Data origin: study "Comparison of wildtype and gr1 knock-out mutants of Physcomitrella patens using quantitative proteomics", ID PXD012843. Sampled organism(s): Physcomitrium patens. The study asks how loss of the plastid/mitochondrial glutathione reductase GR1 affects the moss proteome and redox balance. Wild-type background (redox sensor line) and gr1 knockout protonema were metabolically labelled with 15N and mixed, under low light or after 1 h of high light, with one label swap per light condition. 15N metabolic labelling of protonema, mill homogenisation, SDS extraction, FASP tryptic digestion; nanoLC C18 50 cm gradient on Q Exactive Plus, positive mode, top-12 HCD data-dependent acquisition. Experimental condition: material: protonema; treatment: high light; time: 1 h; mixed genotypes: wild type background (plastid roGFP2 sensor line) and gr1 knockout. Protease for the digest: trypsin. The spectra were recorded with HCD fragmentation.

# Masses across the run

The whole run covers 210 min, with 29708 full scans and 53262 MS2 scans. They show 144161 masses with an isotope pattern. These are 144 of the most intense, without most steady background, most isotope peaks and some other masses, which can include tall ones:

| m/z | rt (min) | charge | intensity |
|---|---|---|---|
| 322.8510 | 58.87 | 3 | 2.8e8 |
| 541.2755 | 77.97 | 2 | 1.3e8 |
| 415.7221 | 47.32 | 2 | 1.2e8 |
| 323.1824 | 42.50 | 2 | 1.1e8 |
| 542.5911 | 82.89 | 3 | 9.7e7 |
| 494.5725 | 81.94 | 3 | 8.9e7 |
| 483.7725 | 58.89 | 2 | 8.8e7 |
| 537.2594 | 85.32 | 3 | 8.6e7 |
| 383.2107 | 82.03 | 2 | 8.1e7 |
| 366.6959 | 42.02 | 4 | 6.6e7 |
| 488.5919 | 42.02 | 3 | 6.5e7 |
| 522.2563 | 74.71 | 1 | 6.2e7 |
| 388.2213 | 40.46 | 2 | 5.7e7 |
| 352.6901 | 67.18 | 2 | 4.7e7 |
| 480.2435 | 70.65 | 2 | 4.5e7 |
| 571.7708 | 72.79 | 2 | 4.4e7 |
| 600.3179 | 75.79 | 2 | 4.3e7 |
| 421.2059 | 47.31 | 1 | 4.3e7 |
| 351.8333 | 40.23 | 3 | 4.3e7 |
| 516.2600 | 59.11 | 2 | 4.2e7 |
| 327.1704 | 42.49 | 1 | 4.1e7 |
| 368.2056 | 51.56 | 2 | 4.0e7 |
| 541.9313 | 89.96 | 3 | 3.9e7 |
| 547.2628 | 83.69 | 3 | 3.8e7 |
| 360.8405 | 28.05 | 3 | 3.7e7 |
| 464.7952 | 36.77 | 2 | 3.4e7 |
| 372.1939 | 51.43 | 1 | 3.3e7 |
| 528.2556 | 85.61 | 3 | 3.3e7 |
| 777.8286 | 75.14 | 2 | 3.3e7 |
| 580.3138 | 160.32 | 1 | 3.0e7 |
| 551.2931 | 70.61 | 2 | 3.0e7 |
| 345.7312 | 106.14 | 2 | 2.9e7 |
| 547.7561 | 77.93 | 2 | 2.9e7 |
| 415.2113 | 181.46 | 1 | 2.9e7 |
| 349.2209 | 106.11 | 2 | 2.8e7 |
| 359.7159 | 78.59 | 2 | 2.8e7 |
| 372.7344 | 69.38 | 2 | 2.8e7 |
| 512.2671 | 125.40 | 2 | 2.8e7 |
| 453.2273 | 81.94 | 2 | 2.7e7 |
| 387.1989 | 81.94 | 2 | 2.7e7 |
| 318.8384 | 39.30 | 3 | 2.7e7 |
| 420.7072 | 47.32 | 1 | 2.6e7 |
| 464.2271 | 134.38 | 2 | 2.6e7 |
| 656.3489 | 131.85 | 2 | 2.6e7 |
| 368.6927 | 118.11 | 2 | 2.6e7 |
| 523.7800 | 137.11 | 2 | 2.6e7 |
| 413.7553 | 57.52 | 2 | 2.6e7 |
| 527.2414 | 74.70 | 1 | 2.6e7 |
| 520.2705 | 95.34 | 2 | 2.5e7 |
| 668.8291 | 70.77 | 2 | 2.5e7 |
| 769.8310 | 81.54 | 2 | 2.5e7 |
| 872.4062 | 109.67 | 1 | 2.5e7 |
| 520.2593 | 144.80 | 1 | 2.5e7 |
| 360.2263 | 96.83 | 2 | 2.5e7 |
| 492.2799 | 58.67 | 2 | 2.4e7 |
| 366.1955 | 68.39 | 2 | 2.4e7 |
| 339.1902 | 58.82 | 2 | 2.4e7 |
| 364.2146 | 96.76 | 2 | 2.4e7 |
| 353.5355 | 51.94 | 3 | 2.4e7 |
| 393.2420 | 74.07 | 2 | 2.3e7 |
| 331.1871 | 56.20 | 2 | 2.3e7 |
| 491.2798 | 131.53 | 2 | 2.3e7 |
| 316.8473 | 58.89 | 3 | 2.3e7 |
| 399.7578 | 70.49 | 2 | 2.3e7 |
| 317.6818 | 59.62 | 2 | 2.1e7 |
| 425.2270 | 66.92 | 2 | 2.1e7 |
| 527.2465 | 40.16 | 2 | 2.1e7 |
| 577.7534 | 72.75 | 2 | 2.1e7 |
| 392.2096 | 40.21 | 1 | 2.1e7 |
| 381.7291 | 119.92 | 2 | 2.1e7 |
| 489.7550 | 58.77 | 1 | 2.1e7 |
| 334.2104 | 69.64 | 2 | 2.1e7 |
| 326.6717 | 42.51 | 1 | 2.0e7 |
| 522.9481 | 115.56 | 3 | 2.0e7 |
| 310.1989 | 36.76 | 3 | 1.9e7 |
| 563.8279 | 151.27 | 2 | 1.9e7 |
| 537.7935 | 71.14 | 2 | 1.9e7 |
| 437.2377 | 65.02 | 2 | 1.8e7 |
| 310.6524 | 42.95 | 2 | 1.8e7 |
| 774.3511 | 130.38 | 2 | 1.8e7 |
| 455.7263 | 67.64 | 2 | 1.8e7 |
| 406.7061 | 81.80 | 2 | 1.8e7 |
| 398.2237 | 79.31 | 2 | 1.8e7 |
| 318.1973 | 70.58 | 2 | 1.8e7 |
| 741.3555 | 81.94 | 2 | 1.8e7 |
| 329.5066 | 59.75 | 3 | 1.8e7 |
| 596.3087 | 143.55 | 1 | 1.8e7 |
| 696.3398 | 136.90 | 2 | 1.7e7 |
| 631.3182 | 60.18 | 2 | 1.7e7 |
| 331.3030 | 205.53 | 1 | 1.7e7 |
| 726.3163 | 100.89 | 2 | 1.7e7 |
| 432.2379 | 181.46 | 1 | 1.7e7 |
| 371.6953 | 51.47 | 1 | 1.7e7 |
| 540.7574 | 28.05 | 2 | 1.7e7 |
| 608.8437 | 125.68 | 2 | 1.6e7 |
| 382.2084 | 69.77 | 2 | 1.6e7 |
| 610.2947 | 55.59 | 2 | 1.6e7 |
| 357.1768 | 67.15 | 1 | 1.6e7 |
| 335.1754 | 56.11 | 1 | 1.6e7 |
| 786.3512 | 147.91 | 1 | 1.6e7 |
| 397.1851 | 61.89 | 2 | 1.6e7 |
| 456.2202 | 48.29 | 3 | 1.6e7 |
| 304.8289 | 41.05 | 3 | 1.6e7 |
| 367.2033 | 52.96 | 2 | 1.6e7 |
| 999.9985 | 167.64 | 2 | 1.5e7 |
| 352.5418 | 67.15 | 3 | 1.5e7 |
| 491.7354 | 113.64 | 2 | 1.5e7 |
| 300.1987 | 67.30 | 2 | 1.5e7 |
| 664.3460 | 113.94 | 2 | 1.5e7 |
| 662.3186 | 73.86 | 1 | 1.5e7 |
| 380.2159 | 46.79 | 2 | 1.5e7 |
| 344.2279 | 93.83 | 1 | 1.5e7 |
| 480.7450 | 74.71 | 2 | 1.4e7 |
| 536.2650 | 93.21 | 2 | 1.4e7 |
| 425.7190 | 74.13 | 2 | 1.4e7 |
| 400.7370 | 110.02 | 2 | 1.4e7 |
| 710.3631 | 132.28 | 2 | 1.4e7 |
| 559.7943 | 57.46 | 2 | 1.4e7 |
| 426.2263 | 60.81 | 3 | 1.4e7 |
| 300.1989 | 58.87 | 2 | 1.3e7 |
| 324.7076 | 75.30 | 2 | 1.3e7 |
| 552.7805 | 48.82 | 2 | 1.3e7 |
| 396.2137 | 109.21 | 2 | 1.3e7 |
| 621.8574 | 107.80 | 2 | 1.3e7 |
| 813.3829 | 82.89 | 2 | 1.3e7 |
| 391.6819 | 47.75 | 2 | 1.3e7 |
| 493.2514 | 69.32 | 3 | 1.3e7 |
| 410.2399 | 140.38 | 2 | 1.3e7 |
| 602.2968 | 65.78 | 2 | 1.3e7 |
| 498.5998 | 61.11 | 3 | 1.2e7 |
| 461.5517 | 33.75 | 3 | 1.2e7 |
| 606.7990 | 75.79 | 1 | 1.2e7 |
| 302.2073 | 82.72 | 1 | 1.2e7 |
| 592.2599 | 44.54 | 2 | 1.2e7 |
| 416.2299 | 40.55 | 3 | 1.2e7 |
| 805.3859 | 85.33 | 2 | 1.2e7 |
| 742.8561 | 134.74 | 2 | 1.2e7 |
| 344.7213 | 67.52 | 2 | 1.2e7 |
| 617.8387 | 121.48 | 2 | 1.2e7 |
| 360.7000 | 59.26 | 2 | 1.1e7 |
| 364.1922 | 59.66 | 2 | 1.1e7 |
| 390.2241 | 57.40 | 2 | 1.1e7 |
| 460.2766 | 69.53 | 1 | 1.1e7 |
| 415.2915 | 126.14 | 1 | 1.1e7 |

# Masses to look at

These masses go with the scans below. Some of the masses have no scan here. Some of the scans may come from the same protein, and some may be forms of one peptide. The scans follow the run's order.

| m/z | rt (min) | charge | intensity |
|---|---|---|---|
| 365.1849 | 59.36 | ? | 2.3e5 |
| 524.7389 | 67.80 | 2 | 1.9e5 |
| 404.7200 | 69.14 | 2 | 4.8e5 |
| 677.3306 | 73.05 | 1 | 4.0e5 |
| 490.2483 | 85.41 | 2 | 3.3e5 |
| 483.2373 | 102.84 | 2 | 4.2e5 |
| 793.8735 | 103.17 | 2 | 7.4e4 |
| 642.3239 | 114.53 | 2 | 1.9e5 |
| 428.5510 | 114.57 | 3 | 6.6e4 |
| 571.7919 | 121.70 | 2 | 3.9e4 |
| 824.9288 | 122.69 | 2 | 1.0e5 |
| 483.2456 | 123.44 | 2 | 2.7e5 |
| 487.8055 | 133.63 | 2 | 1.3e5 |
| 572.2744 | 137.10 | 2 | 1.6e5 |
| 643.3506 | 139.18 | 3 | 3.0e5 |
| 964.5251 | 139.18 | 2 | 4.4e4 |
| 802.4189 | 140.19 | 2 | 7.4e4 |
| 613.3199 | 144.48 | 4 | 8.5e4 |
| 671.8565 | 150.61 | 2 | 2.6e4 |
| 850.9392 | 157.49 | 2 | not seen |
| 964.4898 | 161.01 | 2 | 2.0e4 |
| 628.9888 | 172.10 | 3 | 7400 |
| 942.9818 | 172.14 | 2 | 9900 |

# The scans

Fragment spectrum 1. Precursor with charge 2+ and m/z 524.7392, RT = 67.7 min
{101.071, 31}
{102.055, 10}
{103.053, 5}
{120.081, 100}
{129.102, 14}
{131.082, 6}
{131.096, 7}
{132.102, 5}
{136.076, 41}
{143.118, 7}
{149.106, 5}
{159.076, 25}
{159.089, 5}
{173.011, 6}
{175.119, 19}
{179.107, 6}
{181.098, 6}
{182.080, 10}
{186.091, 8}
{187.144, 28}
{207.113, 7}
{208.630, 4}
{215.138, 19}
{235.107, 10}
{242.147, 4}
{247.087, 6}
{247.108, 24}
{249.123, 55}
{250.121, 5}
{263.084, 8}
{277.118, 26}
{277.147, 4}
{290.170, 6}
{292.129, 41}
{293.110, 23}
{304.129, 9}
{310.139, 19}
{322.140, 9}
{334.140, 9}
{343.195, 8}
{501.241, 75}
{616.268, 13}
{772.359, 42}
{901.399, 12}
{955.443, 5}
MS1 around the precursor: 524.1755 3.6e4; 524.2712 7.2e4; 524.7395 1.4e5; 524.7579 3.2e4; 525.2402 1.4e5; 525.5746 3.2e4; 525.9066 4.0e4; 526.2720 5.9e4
Sequence: FEGVDPNDR, 99%
Fragment matches: 102.06 (immonium E); 120.08 (immonium F); 175.12 (y1); 249.12 (a2); 277.12 (b2); 334.14 (b3); 501.24 (y4); 616.27 (y5); 772.36 (y7); 901.40 (y8)

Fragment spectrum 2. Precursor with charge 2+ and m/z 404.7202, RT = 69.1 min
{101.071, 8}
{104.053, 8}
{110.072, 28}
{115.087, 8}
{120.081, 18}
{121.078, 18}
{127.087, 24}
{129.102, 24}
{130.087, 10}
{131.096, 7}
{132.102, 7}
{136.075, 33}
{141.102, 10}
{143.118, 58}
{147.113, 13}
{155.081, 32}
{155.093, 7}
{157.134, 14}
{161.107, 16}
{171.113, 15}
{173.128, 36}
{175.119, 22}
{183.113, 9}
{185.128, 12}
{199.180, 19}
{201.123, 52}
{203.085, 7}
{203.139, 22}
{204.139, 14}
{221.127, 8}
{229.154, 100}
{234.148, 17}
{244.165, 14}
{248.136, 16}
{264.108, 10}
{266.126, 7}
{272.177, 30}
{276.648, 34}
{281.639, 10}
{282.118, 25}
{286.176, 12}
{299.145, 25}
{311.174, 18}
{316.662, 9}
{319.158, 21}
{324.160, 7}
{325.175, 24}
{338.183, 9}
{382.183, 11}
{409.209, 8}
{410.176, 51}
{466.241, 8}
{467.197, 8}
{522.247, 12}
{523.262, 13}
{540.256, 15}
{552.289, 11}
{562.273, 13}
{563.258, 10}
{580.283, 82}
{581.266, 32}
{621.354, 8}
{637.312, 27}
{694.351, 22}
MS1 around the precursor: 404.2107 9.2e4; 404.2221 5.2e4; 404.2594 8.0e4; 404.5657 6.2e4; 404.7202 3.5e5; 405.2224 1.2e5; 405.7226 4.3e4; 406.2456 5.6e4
Sequence: SGHQIGPL, 98%
Fragment matches: 101.07 (immonium Q); 110.07 (immonium H); 132.10 (y1); 229.15 (y2); 264.11 (b3-H2O); 281.64 (b6-H2O²⁺); 282.12 (b3); 286.18 (y3); 382.18 (a4); 410.18 (b4); 523.26 (b5); 552.29 (a6); 562.27 (b6-H2O); 563.26 (b6-NH3); 580.28 (b6)

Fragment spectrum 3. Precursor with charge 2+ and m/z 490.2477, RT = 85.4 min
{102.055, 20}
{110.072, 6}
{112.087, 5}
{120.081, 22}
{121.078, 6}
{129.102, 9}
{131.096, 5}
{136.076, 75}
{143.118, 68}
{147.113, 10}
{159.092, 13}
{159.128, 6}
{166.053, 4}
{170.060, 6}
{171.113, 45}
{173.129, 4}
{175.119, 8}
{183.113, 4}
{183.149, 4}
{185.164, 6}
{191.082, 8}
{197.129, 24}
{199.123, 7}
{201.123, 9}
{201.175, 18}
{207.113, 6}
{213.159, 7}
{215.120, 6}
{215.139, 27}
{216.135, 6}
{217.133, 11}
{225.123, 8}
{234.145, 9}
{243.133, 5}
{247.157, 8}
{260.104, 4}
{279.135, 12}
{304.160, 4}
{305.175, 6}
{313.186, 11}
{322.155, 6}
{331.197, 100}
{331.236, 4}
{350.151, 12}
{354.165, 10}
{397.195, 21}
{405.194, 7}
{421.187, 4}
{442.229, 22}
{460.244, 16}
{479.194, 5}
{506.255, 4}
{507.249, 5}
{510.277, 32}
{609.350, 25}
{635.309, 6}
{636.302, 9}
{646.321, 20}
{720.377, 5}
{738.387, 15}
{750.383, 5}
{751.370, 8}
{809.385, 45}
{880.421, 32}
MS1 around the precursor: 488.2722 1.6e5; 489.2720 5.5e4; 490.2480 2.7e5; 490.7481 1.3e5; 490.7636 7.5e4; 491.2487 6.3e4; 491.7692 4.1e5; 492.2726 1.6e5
Sequence: VAYWEPSK, 99%
Fragment matches: 102.06 (immonium E); 129.10 (y1-H2O); 136.08 (immonium Y); 143.12 (a2); 147.11 (y1); 159.09 (immonium W); 171.11 (b2); 216.14 (y2-H2O); 234.15 (y2); 313.19 (y3-H2O); 322.16 (internal YW-CO); 331.20 (y3); 350.15 (internal YW); 405.19 (y6²⁺); 421.19 (internal AYW); 442.23 (y4-H2O); 460.24 (y4); 479.19 (internal YWE); 646.32 (y5); 809.39 (y6); 880.42 (y7)

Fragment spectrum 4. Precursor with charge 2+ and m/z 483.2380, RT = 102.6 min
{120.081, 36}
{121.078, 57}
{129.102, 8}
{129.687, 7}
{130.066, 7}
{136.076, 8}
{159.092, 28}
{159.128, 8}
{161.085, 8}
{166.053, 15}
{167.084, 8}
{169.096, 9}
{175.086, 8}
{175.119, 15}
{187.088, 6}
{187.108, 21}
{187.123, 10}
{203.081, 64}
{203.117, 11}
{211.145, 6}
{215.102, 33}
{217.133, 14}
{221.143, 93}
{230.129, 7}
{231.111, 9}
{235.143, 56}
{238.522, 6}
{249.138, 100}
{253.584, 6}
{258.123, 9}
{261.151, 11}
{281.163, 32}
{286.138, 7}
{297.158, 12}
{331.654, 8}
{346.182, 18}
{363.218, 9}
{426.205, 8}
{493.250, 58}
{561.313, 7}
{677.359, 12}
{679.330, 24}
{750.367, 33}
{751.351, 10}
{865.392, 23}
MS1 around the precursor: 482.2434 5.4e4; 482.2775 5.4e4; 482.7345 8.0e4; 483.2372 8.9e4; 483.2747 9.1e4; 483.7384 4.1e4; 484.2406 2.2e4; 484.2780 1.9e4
Sequence: VDAWFGNR via the M+1 peak, 99%
Fragment matches: 120.08 (immonium F); 159.09 (immonium W); 175.12 (y1); 187.11 (a2); 215.10 (b2); 286.14 (b3); 331.65 (y5-NH3²⁺); 346.18 (y3); 493.25 (y4); 679.33 (y5); 750.37 (y6); 865.39 (y7)

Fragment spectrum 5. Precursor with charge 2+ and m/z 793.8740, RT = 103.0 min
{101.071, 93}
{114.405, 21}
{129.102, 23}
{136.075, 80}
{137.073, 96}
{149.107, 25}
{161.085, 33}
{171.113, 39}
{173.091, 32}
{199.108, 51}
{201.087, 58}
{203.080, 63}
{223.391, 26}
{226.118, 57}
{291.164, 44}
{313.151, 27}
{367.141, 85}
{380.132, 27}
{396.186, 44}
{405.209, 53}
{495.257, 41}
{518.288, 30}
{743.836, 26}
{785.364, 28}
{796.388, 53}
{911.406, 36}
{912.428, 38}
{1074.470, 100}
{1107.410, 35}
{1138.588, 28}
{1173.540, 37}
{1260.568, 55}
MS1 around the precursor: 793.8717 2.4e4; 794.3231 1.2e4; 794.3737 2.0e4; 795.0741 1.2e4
Sequence: TPQSVYDYDLNSGK, 99%
Fragment matches: 101.07 (immonium Q); 129.10 (y1-H2O); 136.08 (immonium Y); 171.11 (a2); 199.11 (b2); 226.12 (internal PQ); 291.16 (y3); 313.15 (internal PQS); 396.19 (b4-H2O); 405.21 (y4); 495.26 (b5-H2O); 518.29 (y5); 785.36 (precursor-NH3²⁺); 796.39 (y7); 911.41 (y8); 1074.47 (y9); 1173.54 (y10); 1260.57 (y11)

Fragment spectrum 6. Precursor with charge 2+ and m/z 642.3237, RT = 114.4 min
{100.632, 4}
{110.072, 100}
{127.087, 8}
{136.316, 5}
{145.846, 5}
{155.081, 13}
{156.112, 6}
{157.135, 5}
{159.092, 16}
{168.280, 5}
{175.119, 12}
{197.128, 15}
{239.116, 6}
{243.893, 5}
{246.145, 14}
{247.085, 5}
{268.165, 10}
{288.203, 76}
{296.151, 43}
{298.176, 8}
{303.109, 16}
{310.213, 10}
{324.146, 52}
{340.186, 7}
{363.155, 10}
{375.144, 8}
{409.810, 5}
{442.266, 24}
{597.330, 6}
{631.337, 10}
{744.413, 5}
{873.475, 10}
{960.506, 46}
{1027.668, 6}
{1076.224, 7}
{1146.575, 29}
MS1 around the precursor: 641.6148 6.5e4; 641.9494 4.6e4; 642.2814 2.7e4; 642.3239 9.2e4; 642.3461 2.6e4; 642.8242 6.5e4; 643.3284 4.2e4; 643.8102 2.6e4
Sequence: HWSEIVEDIR, 99%
Fragment matches: 110.07 (immonium H); 159.09 (immonium W); 175.12 (y1); 288.20 (y2); 296.15 (a2); 324.15 (b2); 631.34 (y5); 744.41 (y6); 873.48 (y7); 960.51 (y8); 1146.58 (y9)

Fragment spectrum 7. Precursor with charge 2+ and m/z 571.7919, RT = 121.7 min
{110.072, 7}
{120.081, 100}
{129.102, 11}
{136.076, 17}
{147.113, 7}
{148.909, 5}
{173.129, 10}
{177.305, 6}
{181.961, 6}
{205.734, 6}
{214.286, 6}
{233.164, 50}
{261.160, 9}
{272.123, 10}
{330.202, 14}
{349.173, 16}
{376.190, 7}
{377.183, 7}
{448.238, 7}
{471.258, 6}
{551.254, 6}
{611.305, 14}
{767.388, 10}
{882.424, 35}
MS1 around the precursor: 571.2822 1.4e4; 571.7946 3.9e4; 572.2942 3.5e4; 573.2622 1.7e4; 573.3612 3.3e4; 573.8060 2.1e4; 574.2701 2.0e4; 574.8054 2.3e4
Sequence: FLDGVYVSDK, 99%
Fragment matches: 120.08 (immonium F); 129.10 (y1-H2O); 136.08 (immonium Y); 147.11 (y1); 233.16 (a2); 261.16 (b2); 272.12 (internal DGV); 349.17 (y3); 376.19 (b3); 448.24 (y4); 611.31 (y5); 882.42 (y8)

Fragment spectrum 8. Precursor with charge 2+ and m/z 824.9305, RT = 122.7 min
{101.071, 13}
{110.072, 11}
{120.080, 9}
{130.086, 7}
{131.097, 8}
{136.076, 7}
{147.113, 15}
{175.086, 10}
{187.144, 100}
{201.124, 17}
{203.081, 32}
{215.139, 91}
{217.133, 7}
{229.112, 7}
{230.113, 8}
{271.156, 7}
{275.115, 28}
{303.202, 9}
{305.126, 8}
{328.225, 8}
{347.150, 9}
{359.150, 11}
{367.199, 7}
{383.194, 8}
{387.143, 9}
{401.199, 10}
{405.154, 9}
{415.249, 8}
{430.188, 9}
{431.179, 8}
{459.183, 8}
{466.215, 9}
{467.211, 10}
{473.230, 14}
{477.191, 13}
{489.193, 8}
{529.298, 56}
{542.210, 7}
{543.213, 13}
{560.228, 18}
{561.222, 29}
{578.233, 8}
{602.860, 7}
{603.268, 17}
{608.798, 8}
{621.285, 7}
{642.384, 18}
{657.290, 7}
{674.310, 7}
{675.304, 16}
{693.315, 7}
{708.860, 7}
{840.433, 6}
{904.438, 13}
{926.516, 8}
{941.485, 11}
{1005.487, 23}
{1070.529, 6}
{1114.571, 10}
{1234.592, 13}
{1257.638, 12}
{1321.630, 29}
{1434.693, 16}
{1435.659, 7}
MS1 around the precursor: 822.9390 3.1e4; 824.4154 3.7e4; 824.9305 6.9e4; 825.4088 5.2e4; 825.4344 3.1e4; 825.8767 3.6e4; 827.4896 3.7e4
Sequence: TILSTQTM[Oxidation]DLPEGVK, 99%
Fragment matches: 101.07 (immonium Q); 130.09 (y1-NH3); 147.11 (y1); 187.14 (a2); 201.12 (internal LS); 215.14 (b2); 230.11 (internal TQ); 303.20 (y3); 328.23 (b3); 383.19 (internal PEGV); 415.25 (b4); 529.30 (y5); 608.80 (y11-H2O²⁺); 642.38 (y6); 708.86 (y13-H2O²⁺); 904.44 (y8); 1005.49 (y9); 1234.59 (y11); 1257.64 (y12-CH4SO); 1321.63 (y12); 1434.69 (y13)

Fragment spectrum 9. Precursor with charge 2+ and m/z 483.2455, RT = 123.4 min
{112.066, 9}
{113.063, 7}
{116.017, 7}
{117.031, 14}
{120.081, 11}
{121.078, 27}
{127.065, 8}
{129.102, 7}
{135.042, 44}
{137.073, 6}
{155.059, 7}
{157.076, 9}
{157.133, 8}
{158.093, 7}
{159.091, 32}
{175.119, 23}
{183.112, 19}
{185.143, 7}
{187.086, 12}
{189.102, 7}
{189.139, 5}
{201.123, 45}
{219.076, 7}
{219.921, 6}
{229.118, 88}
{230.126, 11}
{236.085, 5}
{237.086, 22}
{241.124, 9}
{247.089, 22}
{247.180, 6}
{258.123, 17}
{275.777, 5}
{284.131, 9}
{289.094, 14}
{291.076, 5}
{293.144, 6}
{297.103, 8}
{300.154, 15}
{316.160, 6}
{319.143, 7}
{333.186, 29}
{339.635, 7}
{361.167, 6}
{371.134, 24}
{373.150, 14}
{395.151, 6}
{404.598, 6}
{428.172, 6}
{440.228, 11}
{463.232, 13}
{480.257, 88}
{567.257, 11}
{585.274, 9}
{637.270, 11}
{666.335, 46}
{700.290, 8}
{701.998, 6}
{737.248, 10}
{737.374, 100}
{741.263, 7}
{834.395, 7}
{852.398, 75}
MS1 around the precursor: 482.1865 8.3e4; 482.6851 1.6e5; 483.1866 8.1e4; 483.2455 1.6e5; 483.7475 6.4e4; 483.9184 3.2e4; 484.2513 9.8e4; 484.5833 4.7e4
Sequence: IDAWFGTR, 99%
Fragment matches: 120.08 (immonium F); 158.09 (y1-NH3); 159.09 (immonium W); 175.12 (y1); 201.12 (a2); 229.12 (b2); 258.12 (internal AW); 300.15 (b3); 316.16 (y3-NH3); 333.19 (y3); 373.15 (internal DAW); 463.23 (y4-NH3); 480.26 (y4); 666.34 (y5); 737.37 (y6); 834.40 (y7-H2O); 852.40 (y7)

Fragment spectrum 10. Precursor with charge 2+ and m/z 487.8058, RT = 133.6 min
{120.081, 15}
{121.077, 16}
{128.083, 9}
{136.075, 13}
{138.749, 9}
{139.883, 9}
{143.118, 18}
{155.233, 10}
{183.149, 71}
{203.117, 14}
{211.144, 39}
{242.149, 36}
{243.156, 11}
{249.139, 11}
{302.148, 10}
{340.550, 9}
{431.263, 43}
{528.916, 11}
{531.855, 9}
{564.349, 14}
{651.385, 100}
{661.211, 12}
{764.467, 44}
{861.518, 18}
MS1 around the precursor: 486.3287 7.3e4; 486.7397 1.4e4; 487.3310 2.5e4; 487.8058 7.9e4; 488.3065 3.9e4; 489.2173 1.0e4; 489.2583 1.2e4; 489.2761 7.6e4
Sequence: IPISIIYR, 99%
Fragment matches: 136.08 (immonium Y); 183.15 (a2); 211.14 (b2); 431.26 (y7²⁺); 564.35 (y4); 651.39 (y5); 764.47 (y6); 861.52 (y7)

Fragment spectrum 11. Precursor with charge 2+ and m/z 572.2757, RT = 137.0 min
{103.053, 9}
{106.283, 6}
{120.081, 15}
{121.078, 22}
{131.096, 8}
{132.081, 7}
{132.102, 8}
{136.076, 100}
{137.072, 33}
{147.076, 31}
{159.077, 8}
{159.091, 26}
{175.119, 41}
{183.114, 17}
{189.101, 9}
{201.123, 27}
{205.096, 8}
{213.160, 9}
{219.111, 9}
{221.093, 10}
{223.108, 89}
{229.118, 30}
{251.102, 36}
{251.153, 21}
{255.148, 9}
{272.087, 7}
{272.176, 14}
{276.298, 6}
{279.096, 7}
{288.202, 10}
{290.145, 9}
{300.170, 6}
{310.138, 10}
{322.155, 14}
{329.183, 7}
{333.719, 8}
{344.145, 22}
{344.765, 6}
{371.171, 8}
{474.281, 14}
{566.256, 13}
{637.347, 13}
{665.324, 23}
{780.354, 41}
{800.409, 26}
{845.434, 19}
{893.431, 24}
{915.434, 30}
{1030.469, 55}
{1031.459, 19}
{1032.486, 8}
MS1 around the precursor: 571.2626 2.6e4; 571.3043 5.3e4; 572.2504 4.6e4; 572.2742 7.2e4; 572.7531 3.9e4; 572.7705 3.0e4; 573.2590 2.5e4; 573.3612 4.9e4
Sequence: IDDYYWIR, 99%
Fragment matches: 136.08 (immonium Y); 159.09 (immonium W); 175.12 (y1); 201.12 (a2); 229.12 (b2); 288.20 (y2); 344.15 (b3); 474.28 (y3); 637.35 (y4); 800.41 (y5); 915.43 (y6); 1030.47 (y7)

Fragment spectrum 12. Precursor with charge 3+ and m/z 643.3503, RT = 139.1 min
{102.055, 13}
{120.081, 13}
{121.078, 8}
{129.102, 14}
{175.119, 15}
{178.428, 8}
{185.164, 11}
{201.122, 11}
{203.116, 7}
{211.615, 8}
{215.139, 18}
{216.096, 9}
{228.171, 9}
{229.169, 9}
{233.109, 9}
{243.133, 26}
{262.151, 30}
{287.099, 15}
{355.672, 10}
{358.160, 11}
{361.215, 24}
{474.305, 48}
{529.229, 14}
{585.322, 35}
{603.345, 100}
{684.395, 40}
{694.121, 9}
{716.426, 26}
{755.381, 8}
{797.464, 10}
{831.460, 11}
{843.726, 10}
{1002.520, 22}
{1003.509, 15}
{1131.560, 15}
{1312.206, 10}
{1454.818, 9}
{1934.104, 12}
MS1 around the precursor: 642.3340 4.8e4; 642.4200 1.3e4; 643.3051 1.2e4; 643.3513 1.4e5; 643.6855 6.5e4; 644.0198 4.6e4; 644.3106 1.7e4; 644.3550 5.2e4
Sequence: VKDELVLEGNDIELVSR, 99%
Fragment matches: 102.06 (immonium E); 175.12 (y1); 215.14 (internal EL-CO); 228.17 (b2); 243.13 (internal EL); 262.15 (y2); 287.10 (internal GND); 358.16 (internal DEL); 361.22 (y3); 474.31 (y4); 585.32 (b5); 603.35 (y5); 684.40 (b6); 716.43 (y6); 797.46 (b7); 831.46 (y7); 1002.52 (y9); 1131.56 (y10)

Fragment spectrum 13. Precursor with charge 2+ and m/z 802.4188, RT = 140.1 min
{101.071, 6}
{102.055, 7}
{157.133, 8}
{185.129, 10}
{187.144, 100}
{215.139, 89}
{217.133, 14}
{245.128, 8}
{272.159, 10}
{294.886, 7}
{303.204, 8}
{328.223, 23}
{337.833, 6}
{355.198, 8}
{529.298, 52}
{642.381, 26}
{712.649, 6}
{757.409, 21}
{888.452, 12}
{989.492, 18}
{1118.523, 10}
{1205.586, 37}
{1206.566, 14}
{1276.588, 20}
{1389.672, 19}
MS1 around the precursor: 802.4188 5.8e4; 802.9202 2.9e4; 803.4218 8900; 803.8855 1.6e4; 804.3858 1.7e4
Sequence: TILASETMDLPEGVK, 99%
Fragment matches: 102.06 (immonium E); 157.13 (internal LA-CO); 185.13 (internal LA); 187.14 (a2); 215.14 (b2); 272.16 (internal LAS); 303.20 (y3); 328.22 (b3); 529.30 (y5); 642.38 (y6); 757.41 (y7); 888.45 (y8); 989.49 (y9); 1118.52 (y10); 1205.59 (y11); 1276.59 (y12); 1389.67 (y13)

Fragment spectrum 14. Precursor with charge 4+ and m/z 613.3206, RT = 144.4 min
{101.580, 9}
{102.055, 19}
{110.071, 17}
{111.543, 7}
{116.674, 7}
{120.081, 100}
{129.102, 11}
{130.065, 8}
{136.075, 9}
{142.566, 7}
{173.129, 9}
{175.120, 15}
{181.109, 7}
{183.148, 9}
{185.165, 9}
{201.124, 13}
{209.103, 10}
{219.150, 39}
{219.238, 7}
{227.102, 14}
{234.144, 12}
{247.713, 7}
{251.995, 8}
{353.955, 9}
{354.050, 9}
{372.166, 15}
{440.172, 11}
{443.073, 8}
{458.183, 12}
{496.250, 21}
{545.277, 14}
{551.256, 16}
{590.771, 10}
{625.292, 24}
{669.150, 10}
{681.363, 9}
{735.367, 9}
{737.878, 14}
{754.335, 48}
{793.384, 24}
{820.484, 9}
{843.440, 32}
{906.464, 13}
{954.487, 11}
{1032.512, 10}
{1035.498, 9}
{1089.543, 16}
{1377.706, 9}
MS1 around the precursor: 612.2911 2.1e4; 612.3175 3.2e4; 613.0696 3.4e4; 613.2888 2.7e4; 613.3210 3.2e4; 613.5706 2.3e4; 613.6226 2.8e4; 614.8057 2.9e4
Sequence: FVYAHFPINASLGGDKDSIEIR via the M+1 peak, 60%
Fragment matches: 102.06 (immonium E); 110.07 (immonium H); 120.08 (immonium F); 136.08 (immonium Y); 175.12 (y1); 219.15 (a2); 372.17 (internal YAH); 545.28 (b9²⁺); 737.88 (b14²⁺); 1032.51 (y9); 1089.54 (b9)

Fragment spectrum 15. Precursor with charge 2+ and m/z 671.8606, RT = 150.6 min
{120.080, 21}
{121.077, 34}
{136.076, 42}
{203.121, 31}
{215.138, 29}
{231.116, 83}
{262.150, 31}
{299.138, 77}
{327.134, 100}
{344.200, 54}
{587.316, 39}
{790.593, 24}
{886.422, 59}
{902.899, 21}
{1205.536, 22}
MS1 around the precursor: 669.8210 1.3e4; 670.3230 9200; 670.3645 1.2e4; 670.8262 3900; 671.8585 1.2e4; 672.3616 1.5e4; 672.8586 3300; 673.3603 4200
Sequence: VMLLPSDPLDSR, 90%
Fragment matches: 203.12 (a2); 231.12 (b2); 262.15 (y2); 344.20 (b3); 587.32 (y5); 886.42 (y8)

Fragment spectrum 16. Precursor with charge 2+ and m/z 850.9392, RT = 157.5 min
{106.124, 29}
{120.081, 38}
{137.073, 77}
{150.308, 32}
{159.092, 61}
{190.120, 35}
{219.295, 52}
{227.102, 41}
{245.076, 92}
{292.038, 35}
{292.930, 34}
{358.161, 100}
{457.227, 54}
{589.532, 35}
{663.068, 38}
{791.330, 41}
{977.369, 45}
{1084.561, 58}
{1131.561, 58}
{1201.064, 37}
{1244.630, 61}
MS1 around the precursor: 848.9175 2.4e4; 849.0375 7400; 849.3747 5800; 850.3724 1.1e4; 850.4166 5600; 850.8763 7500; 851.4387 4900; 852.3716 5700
Against scan 12, the neutral mass is about 227.17 Da lighter. Recurring here: that scan's y10. Moved by the same mass: scan 12's b5 to 358.16 (b3 here), b6 to 457.23 (b4 here).
Sequence: DELVLEGNDIELVSR, 90%
Fragment matches: 245.08 (b2); 358.16 (b3); 457.23 (b4); 1131.56 (y10); 1244.63 (y11)

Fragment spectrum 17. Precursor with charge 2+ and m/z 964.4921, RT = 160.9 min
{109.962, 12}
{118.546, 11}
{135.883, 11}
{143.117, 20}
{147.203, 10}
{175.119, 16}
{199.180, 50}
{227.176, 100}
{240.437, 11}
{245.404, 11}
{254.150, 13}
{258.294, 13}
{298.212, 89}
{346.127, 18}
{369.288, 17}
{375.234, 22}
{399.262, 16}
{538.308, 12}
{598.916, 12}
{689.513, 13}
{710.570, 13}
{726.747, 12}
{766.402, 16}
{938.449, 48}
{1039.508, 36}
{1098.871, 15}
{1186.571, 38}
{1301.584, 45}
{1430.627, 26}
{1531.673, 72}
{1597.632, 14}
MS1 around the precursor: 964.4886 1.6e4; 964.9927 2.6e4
Sequence: LLAVTEDFTGDEVYSIR, 99%
Fragment matches: 175.12 (y1); 199.18 (a2); 227.18 (b2); 298.21 (b3); 346.13 (internal TED); 375.23 (y3); 538.31 (y4); 766.40 (y6); 938.45 (y8); 1039.51 (y9); 1186.57 (y10); 1301.58 (y11); 1430.63 (y12); 1531.67 (y13)

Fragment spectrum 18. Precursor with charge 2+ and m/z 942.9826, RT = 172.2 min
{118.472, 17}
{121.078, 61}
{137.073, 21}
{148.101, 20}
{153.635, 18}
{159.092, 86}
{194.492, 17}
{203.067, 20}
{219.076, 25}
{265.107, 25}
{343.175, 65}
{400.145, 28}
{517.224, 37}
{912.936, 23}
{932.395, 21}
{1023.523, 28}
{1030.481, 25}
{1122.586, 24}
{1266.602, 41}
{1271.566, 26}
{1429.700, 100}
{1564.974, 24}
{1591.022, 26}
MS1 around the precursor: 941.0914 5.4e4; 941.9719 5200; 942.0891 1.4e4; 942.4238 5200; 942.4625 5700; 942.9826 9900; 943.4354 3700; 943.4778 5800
Sequence: VGWIYGSVTEDVVTGFR, 85%
Fragment matches: 159.09 (immonium W); 343.18 (b3); 1023.52 (y9); 1122.59 (y10); 1429.70 (y13)

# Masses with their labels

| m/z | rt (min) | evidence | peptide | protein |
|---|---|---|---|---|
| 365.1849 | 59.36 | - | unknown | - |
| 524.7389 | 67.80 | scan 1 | FEGVDPNDR | Cellulose synthase-like D3 (Q09HT8) |
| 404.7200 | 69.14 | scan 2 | SGHQIGPL | GH3-1 |
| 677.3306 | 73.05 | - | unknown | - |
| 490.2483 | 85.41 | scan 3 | VAYWEPSK | Prolyl endopeptidase (A0A2K1KFR4) |
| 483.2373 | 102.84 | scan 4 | VDAWFGNR via the M+1 peak | Large ribosomal subunit protein uL6 alpha-beta domain-containing protein (A9SHH6) |
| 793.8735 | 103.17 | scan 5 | TPQSVYDYDLNSGK | Prolyl endopeptidase (A0A2K1KFR4) |
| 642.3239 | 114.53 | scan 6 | HWSEIVEDIR | GH3-1 |
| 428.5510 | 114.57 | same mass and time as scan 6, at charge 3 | HWSEIVEDIR | GH3-1 |
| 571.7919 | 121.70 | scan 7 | FLDGVYVSDK | a variant or close relative of Large ribosomal subunit protein uL6 alpha-beta domain-containing protein (A9SHH6) |
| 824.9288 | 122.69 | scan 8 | TILSTQTM[Oxidation]DLPEGVK | a variant or close relative of Large ribosomal subunit protein uL6 alpha-beta domain-containing protein (A9SHH6) |
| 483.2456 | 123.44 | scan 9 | IDAWFGTR | a variant or close relative of Large ribosomal subunit protein uL6 alpha-beta domain-containing protein (A9SHH6) |
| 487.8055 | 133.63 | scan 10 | IPISIIYR | Prolyl endopeptidase (A0A2K1KFR4) |
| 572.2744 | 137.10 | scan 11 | IDDYYWIR | Prolyl endopeptidase (A0A2K1KFR4) |
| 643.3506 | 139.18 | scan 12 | VKDELVLEGNDIELVSR | Large ribosomal subunit protein uL6 alpha-beta domain-containing protein (A9SHH6) |
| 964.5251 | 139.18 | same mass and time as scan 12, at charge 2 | VKDELVLEGNDIELVSR | Large ribosomal subunit protein uL6 alpha-beta domain-containing protein (A9SHH6) |
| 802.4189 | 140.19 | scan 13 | TILASETMDLPEGVK | a variant or close relative of Large ribosomal subunit protein uL6 alpha-beta domain-containing protein (A9SHH6) |
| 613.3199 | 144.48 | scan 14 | FVYAHFPINASLGGDKDSIEIR via the M+1 peak (uncertain) | Large ribosomal subunit protein uL6 alpha-beta domain-containing protein (A9SHH6), if the peptide is right |
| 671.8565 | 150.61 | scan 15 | VMLLPSDPLDSR | Prokaryotic-type class I peptide chain release factors domain-containing protein (A0A2K1K9P4) |
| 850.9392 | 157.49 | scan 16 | DELVLEGNDIELVSR | Large ribosomal subunit protein uL6 alpha-beta domain-containing protein (A9SHH6) |
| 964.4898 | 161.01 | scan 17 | LLAVTEDFTGDEVYSIR | Prolyl endopeptidase (A0A2K1KFR4) |
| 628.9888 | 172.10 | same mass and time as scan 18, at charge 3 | VGWIYGSVTEDVVTGFR | Cellulose synthase-like D3 (Q09HT8) |
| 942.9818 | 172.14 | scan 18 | VGWIYGSVTEDVVTGFR | Cellulose synthase-like D3 (Q09HT8) |

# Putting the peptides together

- Scans 1 and 18: 2 peptides of Cellulose synthase-like D3 (Q09HT8). These scans cover residues 698-706 and 872-888 of its 1182 residues.
- Scans 2 and 6: 2 peptides of GH3-like protein (GH3-1, Q70ZZ8). These scans cover residues 283-292 and 563-570 of its 636 residues.
- Scans 3, 5, 10, 11 and 17: 5 peptides of Prolyl endopeptidase (LOC112283740, A0A2K1KFR4). These scans cover residues 114-121, 248-264, 499-512, 545-552 and 737-744 of its 804 residues.
- Scans 4, 7, 8, 9, 12, 13 and 16: 7 peptides of Large ribosomal subunit protein uL6 alpha-beta domain-containing protein (LOC112291916, A9SHH6) or of its close relatives. Scan 14 may belong here too.